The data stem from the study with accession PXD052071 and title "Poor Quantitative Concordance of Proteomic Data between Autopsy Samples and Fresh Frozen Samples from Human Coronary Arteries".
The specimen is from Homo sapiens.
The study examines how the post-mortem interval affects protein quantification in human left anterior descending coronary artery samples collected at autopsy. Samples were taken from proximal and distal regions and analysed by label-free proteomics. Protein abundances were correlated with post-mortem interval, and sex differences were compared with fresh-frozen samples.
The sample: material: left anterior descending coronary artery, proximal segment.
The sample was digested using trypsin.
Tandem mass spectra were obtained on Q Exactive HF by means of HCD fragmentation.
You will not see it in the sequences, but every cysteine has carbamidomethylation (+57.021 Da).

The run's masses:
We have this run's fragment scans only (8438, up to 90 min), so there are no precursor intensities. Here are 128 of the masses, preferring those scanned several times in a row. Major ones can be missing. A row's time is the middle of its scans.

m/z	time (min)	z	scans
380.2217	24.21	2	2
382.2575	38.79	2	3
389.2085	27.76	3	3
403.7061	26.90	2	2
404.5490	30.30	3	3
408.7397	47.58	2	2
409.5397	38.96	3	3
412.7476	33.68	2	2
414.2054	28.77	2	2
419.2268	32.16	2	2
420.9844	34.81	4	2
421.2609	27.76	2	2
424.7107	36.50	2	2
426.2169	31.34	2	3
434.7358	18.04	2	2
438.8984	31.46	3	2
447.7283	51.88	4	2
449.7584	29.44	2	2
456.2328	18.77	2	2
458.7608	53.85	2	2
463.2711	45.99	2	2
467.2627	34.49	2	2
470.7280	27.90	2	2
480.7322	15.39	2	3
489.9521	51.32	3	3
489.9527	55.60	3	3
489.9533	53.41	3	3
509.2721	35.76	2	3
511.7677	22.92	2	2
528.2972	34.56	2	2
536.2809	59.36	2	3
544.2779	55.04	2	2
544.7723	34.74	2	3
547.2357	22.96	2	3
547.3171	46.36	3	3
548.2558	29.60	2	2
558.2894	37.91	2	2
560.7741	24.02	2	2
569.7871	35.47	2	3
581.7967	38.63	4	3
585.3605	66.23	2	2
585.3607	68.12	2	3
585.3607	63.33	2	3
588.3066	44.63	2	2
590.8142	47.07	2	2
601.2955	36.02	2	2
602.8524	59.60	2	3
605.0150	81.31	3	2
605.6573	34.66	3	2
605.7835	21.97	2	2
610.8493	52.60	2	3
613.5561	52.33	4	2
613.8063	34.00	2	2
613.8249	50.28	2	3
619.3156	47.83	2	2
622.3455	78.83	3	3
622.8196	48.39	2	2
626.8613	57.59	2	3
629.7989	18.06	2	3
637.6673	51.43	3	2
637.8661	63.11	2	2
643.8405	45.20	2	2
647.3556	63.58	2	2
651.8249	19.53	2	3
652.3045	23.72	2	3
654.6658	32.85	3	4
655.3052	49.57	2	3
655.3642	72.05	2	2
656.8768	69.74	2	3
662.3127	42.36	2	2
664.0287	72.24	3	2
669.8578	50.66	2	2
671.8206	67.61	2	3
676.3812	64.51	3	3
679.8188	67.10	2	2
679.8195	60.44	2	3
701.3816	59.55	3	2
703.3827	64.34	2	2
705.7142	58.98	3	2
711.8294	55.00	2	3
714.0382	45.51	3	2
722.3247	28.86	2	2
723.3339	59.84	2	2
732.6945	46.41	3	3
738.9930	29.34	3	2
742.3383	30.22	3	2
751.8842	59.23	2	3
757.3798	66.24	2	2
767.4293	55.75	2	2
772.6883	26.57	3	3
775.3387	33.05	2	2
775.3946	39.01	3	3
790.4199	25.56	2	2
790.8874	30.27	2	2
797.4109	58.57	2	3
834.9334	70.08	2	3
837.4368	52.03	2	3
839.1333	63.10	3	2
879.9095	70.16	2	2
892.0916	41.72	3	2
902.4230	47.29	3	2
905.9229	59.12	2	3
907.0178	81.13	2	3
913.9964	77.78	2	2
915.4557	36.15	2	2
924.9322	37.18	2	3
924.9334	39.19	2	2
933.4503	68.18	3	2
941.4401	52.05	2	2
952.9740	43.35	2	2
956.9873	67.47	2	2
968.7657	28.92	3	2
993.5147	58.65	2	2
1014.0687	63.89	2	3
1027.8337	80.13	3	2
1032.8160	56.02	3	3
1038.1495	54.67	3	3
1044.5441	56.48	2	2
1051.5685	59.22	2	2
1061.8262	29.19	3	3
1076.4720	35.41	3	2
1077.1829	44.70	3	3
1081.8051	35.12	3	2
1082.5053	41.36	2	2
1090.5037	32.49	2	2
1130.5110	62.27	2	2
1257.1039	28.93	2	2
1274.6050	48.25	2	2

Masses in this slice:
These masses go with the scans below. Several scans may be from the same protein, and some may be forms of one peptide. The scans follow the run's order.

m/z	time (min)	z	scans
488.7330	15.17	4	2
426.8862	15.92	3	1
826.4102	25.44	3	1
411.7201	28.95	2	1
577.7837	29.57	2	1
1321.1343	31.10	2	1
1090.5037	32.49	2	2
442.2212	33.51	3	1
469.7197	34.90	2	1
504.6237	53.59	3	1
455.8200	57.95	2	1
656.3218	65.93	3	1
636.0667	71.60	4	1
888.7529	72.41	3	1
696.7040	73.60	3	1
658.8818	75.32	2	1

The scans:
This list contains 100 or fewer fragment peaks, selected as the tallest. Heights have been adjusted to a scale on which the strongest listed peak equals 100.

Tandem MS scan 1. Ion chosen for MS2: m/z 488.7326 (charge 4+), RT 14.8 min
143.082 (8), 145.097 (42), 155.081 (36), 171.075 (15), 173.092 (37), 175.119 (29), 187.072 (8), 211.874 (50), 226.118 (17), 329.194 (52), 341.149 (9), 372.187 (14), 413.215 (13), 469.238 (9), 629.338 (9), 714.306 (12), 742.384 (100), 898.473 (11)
Top hit: GDKGEP[Oxidation]GGPGADGVP[Oxidation]GKDGPR (confidence 30%)
From: Collagen alpha-1(III) chain (COL3A1, P02461), if the peptide is right
Identified fragments:
| m/z | ion |
|---|---|
| 175.119 | y1 |
| 329.194 | y3 |
| 629.338 | y6 |
| 742.384 | y7 |
| 898.473 | y9 |
| 714.306 | b8 |
| 341.149 | b4-NH3 |
| 171.075 | b4-NH3²⁺ |
| 155.081 | internal-GP |
| 187.072 | internal-GE |
| 226.118 | internal-PGA |

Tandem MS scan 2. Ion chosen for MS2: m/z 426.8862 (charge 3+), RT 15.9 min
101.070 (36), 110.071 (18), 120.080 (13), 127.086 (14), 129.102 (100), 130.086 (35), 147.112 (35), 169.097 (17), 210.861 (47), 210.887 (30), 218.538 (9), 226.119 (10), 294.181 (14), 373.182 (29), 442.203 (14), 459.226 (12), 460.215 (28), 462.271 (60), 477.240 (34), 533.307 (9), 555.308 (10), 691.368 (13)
Top hit: RSESQGTAPAFK (confidence 99%)
From: Myosin light chain kinase, smooth muscle (MYLK, Q15746)
Identified fragments:
| m/z | ion |
|---|---|
| 147.112 | y1 |
| 294.181 | y2 |
| 462.271 | y4 |
| 533.307 | y5 |
| 691.368 | y7 |
| 373.182 | b3 |
| 460.215 | b4 |
| 129.102 | y1-H2O |
| 130.086 | y1-NH3 |
| 442.203 | b4-H2O |
| 169.097 | internal-AP |
| 101.070 | imm. Q |
| 120.080 | imm. F |

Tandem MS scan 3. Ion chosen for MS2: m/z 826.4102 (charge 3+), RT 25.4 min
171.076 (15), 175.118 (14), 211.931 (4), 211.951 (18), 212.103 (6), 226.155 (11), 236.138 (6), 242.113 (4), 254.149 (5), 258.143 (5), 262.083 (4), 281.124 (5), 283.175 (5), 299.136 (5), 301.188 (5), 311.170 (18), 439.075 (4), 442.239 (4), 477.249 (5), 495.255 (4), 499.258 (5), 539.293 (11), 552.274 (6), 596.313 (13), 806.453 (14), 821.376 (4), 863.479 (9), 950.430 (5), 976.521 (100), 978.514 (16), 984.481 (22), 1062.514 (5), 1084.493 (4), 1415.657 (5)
Top hit: GPVGPSGPP[Oxidation]GKDGTSGHP[Oxidation]GPIGPP[Oxidation]GPR (confidence 35%)
From: Collagen alpha-1(III) chain (COL3A1, P02461), if the peptide is right
Identified fragments:
| m/z | ion |
|---|---|
| 175.118 | y1 |
| 442.239 | y4 |
| 539.293 | y5 |
| 596.313 | y6 |
| 806.453 | y8 |
| 863.479 | y9 |
| 976.521 | y10 |
| 254.149 | b3 |
| 311.170 | b4 |
| 495.255 | b6 |
| 552.274 | b7 |
| 1062.514 | b12 |
| 236.138 | b3-H2O |
| 477.249 | b6-H2O |
| 226.155 | a3 |
| 283.175 | a4 |
| 171.076 | internal-P[Oxidation]G |
| 242.113 | internal-GPS |
| 299.136 | internal-GPSG |

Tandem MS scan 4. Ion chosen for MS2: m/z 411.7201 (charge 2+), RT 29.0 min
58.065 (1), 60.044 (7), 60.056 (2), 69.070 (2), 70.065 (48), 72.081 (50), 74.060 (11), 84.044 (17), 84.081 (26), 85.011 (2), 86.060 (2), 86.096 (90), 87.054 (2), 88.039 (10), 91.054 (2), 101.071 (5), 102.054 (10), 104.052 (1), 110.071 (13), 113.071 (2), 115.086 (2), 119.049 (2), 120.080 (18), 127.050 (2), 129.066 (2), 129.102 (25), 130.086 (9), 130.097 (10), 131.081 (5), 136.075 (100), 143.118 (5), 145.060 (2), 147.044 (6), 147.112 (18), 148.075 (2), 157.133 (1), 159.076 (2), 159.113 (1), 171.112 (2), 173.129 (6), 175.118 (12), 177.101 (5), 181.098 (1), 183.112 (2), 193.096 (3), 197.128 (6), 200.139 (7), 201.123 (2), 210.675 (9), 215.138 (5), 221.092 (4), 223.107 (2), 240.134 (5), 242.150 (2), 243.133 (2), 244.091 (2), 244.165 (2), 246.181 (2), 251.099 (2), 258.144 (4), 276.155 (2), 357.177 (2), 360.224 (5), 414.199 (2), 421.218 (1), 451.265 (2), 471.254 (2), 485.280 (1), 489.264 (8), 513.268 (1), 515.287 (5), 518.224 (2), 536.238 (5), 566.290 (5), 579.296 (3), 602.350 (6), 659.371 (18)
Top hit: YGIENVK (confidence 99%)
From: Glutathione reductase, mitochondrial (GSR, P00390)
Identified fragments:
| m/z | ion |
|---|---|
| 147.112 | y1 |
| 246.181 | y2 |
| 360.224 | y3 |
| 489.264 | y4 |
| 602.350 | y5 |
| 659.371 | y6 |
| 221.092 | b2 |
| 129.102 | y1-H2O |
| 130.086 | y1-NH3 |
| 471.254 | y4-H2O |
| 193.096 | a2 |
| 143.118 | internal-GI-CO |
| 171.112 | internal-GI |
| 215.138 | internal-IE-CO |
| 243.133 | internal-IE |
| 244.091 | internal-EN |
| 357.177 | internal-IEN |
| 414.199 | internal-GIEN |
| 72.081 | imm. V |
| 84.044 | imm. E-H2O |
| 84.081 | imm. K-NH3 |
| 86.096 | imm. L/I |
| 87.054 | imm. N |
| 102.054 | imm. E |
| 136.075 | imm. Y |

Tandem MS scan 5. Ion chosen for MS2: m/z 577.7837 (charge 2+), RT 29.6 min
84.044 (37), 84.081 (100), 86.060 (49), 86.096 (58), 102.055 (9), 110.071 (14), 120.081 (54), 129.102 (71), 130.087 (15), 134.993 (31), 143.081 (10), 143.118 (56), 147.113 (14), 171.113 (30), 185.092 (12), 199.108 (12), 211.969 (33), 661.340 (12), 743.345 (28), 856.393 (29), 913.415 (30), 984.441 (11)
Top hit: GLAGP[Oxidation]P[Oxidation]GMP[Oxidation]GPR (confidence 25%)
From: Collagen alpha-1(III) chain (COL3A1, P02461), if the peptide is right
Identified fragments:
| m/z | ion |
|---|---|
| 743.345 | y7 |
| 856.393 | y8 |
| 913.415 | y9 |
| 984.441 | y10 |
| 171.113 | b2 |
| 143.118 | a2 |
| 86.096 | imm. L/I |

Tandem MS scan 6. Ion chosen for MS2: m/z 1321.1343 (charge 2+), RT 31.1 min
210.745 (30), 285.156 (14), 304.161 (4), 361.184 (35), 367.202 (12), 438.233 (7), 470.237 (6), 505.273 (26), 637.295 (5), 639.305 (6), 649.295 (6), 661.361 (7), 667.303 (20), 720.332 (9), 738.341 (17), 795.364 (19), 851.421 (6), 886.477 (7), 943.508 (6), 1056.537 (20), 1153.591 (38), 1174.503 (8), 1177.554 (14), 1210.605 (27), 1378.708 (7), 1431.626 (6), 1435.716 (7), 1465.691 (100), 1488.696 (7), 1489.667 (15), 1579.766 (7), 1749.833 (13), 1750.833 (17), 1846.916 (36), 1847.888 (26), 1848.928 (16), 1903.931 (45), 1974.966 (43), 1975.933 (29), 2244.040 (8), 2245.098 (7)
Top hit: no reliable match

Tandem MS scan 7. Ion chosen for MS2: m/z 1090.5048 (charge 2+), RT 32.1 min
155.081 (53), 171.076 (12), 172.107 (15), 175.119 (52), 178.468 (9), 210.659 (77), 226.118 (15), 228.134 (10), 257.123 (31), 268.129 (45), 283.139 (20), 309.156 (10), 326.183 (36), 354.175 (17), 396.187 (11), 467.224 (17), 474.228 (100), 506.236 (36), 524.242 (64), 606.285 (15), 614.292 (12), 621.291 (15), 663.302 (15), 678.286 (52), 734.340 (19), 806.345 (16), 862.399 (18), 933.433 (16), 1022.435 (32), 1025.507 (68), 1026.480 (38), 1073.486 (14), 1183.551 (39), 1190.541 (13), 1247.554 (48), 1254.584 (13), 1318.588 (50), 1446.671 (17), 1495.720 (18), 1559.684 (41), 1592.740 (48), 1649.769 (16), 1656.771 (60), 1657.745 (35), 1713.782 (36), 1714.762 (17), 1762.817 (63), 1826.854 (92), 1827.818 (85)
Top hit: unidentified

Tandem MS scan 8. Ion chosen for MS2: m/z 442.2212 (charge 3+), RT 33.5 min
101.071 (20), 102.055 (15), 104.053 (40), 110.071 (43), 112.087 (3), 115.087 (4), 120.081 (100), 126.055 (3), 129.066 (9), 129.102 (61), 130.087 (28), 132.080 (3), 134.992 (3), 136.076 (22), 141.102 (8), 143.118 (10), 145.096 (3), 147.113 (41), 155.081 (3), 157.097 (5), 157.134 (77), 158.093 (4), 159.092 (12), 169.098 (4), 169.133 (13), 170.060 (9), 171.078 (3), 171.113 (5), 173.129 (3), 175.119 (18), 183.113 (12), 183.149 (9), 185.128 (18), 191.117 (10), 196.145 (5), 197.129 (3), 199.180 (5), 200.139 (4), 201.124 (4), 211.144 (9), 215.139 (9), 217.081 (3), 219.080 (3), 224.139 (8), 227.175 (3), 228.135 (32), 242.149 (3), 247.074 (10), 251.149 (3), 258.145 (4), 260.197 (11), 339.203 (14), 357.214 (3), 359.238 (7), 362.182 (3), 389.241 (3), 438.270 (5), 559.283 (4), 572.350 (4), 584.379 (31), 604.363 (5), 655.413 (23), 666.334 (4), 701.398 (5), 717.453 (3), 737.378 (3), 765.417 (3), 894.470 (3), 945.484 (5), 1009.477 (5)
Top hit: ALMDETM[Oxidation]KELK (confidence 99%)
From: Apolipoprotein E (APOE, P02649)
Identified fragments:
| m/z | ion |
|---|---|
| 147.113 | y1 |
| 260.197 | y2 |
| 389.241 | y3 |
| 765.417 | y6 |
| 894.470 | y7 |
| 1009.477 | y8 |
| 185.128 | b2 |
| 129.102 | y1-H2O |
| 130.087 | y1-NH3 |
| 945.484 | y8-CH4SO |
| 157.134 | a2 |
| 102.055 | imm. E |
| 104.053 | imm. M |

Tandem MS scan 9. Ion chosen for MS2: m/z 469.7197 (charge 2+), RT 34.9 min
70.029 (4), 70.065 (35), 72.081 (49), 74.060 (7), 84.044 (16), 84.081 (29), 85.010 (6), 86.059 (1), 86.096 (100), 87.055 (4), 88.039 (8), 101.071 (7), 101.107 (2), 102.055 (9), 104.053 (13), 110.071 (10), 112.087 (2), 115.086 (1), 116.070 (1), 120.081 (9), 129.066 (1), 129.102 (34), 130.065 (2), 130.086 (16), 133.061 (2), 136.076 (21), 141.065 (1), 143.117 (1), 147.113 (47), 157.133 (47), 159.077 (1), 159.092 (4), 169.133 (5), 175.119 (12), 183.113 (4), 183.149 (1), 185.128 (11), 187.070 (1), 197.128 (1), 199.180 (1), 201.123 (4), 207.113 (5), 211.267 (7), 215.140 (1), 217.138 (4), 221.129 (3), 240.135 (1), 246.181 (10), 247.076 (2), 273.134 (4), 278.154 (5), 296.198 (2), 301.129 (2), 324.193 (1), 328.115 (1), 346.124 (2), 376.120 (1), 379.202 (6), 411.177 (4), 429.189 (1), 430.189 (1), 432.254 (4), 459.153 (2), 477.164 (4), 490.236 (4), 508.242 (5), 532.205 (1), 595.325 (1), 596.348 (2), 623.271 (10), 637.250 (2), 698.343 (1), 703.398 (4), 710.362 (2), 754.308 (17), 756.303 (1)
Against scan 8, the neutral mass is about 386.22 Da lighter. Recurring here: scan 8's b2 and y1. Moved by the same mass: scan 8's y6 to 379.202 (y3 here), y7 to 508.242 (y4 here), y8 to 623.271 (y5 here).
Top hit: ALMDETMK (confidence 99%)
From: Apolipoprotein E (APOE, P02649)
Identified fragments:
| m/z | ion |
|---|---|
| 147.113 | y1 |
| 278.154 | y2 |
| 379.202 | y3 |
| 508.242 | y4 |
| 623.271 | y5 |
| 754.308 | y6 |
| 185.128 | b2 |
| 129.102 | y1-H2O |
| 130.086 | y1-NH3 |
| 490.236 | y4-H2O |
| 157.133 | a2 |
| 247.076 | internal-MD |
| 328.115 | internal-DET-H2O |
| 346.124 | internal-DET |
| 376.120 | internal-MDE |
| 477.164 | internal-MDET |
| 74.060 | imm. T |
| 84.044 | imm. E-H2O |
| 84.081 | imm. K-NH3 |
| 86.096 | imm. L/I |
| 88.039 | imm. D |
| 101.107 | imm. K |
| 102.055 | imm. E |
| 104.053 | imm. M |

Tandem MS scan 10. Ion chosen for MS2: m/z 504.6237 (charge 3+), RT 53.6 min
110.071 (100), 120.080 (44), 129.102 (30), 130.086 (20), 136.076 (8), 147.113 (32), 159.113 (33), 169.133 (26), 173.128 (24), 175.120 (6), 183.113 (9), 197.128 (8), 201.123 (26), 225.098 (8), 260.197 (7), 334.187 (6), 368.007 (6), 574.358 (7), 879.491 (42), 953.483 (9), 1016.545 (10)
Top hit: ISVPVHSFASLNIK (confidence 90%)
From: Peripherin (PRPH, P41219)
Identified fragments:
| m/z | ion |
|---|---|
| 147.113 | y1 |
| 260.197 | y2 |
| 574.358 | y5 |
| 879.491 | y8 |
| 1016.545 | y9 |
| 201.123 | b2 |
| 129.102 | y1-H2O |
| 130.086 | y1-NH3 |
| 183.113 | b2-H2O |
| 173.128 | a2 |
| 169.133 | internal-VP-CO |
| 197.128 | internal-VP |
| 225.098 | internal-HS |
| 334.187 | internal-PVH |
| 110.071 | imm. H |
| 120.080 | imm. F |

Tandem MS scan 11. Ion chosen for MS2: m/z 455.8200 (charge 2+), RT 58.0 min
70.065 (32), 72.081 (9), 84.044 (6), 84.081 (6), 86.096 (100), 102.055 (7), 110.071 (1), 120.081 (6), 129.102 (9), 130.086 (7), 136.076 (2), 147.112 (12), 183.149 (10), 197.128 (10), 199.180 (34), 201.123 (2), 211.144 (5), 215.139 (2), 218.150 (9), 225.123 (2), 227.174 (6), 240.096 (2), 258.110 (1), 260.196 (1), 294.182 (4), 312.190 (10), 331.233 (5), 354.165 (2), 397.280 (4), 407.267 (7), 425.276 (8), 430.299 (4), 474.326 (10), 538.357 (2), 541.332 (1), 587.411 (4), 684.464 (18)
Top hit: LIPITIIK (confidence 99%)
From: Target of Nesh-SH3 (ABI3BP, Q7Z7G0)
Identified fragments:
| m/z | ion |
|---|---|
| 147.112 | y1 |
| 260.196 | y2 |
| 474.326 | y4 |
| 587.411 | y5 |
| 684.464 | y6 |
| 227.174 | b2 |
| 538.357 | b5 |
| 129.102 | y1-H2O |
| 130.086 | y1-NH3 |
| 199.180 | a2 |
| 183.149 | internal-IP-CO |
| 197.128 | internal-IT-H2O |
| 211.144 | internal-IP |
| 215.139 | internal-IT |
| 294.182 | internal-PIT-H2O |
| 312.190 | internal-PIT |
| 425.276 | internal-IPIT |
| 70.065 | imm. P |
| 84.081 | imm. K-NH3 |
| 86.096 | imm. L/I |

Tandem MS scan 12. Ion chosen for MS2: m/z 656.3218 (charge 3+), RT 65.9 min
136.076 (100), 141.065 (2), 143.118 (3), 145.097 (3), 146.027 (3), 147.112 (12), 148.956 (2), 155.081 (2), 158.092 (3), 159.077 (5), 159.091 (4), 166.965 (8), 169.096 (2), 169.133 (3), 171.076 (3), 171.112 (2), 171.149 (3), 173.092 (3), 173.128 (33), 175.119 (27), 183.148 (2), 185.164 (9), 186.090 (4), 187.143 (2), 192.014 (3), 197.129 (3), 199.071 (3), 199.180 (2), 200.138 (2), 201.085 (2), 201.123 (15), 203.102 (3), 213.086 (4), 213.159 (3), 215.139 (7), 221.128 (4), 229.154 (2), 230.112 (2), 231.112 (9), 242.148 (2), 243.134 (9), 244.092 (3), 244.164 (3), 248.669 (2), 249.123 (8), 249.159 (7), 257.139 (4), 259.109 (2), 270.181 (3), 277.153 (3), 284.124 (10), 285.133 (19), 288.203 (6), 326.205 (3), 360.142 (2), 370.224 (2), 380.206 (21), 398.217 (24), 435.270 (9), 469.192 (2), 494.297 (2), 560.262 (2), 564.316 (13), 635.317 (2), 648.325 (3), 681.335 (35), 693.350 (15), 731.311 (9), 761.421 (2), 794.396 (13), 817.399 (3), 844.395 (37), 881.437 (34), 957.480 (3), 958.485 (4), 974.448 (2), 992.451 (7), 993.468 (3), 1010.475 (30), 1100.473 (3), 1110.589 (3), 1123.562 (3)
Top hit: HFIPADYLESTEEFIR (confidence 99%)
From: Sorbin and SH3 domain-containing protein 1 (SORBS1, Q9BX66)
Identified fragments:
| m/z | ion |
|---|---|
| 175.119 | y1 |
| 288.203 | y2 |
| 435.270 | y3 |
| 564.316 | y4 |
| 693.350 | y5 |
| 794.396 | y6 |
| 881.437 | y7 |
| 1010.475 | y8 |
| 1123.562 | y9 |
| 285.133 | b2 |
| 398.217 | b3 |
| 681.335 | b6 |
| 844.395 | b7 |
| 957.480 | b8 |
| 158.092 | y1-NH3 |
| 380.206 | b3-H2O |
| 257.139 | a2 |
| 370.224 | a3 |
| 169.096 | internal-PA |
| 215.139 | internal-LE-CO |
| 243.134 | internal-LE |
| 249.159 | internal-YL-CO |
| 277.153 | internal-YL |
| 284.124 | internal-PAD |
| 360.142 | internal-TEE |
| 136.076 | imm. Y |
| 958.485 | b8 iso1 |

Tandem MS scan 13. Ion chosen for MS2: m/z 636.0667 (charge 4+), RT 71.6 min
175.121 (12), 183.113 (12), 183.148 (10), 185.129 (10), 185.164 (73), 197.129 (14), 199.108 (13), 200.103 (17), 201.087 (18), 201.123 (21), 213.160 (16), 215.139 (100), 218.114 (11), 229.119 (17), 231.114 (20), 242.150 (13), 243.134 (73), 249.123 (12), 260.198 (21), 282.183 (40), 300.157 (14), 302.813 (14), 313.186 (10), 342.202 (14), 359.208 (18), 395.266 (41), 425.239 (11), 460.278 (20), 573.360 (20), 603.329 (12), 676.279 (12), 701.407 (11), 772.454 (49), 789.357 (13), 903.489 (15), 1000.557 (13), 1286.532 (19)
Top hit: LEGDASDFHEQIADLQAQIAELK (confidence 90%)
From: Myosin-11 (MYH11, P35749)
Identified fragments:
| m/z | ion |
|---|---|
| 260.198 | y2 |
| 460.278 | y4 |
| 573.360 | y5 |
| 701.407 | y6 |
| 772.454 | y7 |
| 243.134 | b2 |
| 300.157 | b3 |
| 342.202 | y6-H2O²⁺ |
| 215.139 | a2 |
| 313.186 | internal-QIA |

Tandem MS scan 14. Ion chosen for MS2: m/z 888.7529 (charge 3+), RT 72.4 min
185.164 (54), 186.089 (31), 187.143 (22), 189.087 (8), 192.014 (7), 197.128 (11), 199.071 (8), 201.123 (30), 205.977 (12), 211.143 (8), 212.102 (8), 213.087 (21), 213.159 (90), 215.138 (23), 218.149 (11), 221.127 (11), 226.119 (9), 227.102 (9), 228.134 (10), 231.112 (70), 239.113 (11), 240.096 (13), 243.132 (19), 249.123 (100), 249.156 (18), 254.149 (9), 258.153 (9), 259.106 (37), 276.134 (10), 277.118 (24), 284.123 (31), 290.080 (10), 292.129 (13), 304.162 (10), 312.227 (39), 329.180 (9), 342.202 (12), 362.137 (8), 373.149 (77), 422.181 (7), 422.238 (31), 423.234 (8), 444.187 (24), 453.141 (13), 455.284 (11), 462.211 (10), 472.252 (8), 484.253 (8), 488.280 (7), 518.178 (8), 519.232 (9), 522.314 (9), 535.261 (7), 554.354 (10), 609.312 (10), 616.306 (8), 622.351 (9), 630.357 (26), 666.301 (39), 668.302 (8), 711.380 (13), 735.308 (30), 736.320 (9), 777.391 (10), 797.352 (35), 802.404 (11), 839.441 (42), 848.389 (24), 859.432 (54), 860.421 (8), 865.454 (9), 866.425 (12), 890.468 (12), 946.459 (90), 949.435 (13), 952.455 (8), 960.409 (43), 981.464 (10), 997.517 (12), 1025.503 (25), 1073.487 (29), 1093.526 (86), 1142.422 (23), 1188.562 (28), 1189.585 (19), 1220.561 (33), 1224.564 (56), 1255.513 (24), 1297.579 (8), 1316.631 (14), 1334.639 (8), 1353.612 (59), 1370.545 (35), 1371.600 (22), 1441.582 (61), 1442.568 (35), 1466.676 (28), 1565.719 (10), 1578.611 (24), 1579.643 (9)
Top hit: TRPEVQQWYQQFLYMGFDEAK (confidence 99%)
From: Augurin (ECRG4, Q9H1Z8)
Identified fragments:
| m/z | ion |
|---|---|
| 218.149 | y2 |
| 462.211 | y4 |
| 666.301 | y6 |
| 797.352 | y7 |
| 960.409 | y8 |
| 1073.487 | y9 |
| 1220.561 | y10 |
| 258.153 | b2 |
| 484.253 | b4 |
| 711.380 | b6 |
| 839.441 | b7 |
| 1025.503 | b8 |
| 1188.562 | b9 |
| 1316.631 | b10 |
| 201.123 | y2-NH3 |
| 329.180 | y3-H2O |
| 1093.526 | b17-NH3²⁺ |
| 997.517 | a8 |
Probably mixed in: GLGTDEDSLIEIICSR, 2+, precursor 889.43. Ions: b3 228.134, y3 422.181, y4 535.261, y6 777.391, y7 890.468

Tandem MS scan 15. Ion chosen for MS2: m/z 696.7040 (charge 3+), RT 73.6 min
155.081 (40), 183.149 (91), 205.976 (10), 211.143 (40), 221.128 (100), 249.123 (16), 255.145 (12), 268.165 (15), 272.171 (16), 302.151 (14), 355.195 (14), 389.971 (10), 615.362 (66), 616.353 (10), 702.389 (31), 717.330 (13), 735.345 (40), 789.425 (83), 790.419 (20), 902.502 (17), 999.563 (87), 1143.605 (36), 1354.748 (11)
Top hit: TFGGAPGFPLGSPLSSPVFPR (confidence 90%)
From: Desmin (DES, P17661)
Identified fragments:
| m/z | ion |
|---|---|
| 272.171 | y2 |
| 615.362 | y5 |
| 702.389 | y6 |
| 789.425 | y7 |
| 902.502 | y8 |
| 999.563 | y9 |
| 1143.605 | y11 |
| 249.123 | b2 |
| 735.345 | b8 |
| 255.145 | y2-NH3 |
| 717.330 | b8-H2O |
| 221.128 | a2 |
| 155.081 | internal-PG |
| 183.149 | internal-PL-CO |
| 211.143 | internal-PL |
| 268.165 | internal-PLG |
| 302.151 | internal-PGF |
| 355.195 | internal-PLGS |

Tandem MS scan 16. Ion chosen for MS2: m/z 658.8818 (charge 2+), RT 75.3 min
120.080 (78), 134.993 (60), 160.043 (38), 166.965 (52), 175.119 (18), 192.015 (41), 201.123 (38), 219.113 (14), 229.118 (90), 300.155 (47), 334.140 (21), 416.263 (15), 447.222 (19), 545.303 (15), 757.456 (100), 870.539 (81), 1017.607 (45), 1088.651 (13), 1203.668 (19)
Top hit: LDAFLVLEQLR (confidence 99%)
From: Myosin-11 (MYH11, P35749)
Identified fragments:
| m/z | ion |
|---|---|
| 175.119 | y1 |
| 416.263 | y3 |
| 545.303 | y4 |
| 757.456 | y6 |
| 870.539 | y7 |
| 1017.607 | y8 |
| 1088.651 | y9 |
| 1203.668 | y10 |
| 229.118 | b2 |
| 300.155 | b3 |
| 447.222 | b4 |
| 201.123 | a2 |
| 219.113 | internal-AF |
| 334.140 | internal-DAF |
| 120.080 | imm. F |

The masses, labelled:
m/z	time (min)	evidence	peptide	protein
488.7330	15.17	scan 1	GDKGEP[Oxidation]GGPGADGVP[Oxidation]GKDGPR (only a guess)	COL3A1, if the peptide is right
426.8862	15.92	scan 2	RSESQGTAPAFK	MYLK
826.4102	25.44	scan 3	GPVGPSGPP[Oxidation]GKDGTSGHP[Oxidation]GPIGPP[Oxidation]GPR (only a guess)	COL3A1, if the peptide is right
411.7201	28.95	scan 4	YGIENVK	GSR
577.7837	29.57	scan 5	GLAGP[Oxidation]P[Oxidation]GMP[Oxidation]GPR (only a guess)	COL3A1, if the peptide is right
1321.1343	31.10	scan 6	unlabelled	-
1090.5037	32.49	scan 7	unlabelled	-
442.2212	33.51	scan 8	ALMDETM[Oxidation]KELK	APOE
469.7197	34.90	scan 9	ALMDETMK	APOE
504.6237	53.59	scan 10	ISVPVHSFASLNIK	PRPH
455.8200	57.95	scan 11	LIPITIIK	ABI3BP
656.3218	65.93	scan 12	HFIPADYLESTEEFIR	SORBS1
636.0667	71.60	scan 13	LEGDASDFHEQIADLQAQIAELK	MYH11
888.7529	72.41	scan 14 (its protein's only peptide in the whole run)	TRPEVQQWYQQFLYMGFDEAK	ECRG4 (rests on one peptide)
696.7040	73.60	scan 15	TFGGAPGFPLGSPLSSPVFPR	DES
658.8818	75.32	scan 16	LDAFLVLEQLR	MYH11

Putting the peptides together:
- Scans 8 and 9: 2 peptides of Apolipoprotein E (APOE, P02649). These scans cover residues 80-90 of its 317 residues.
- Scans 13 and 16: 2 peptides of Myosin-11 (MYH11, P35749). These scans cover residues 690-700 and 1060-1082 of its 1972 residues.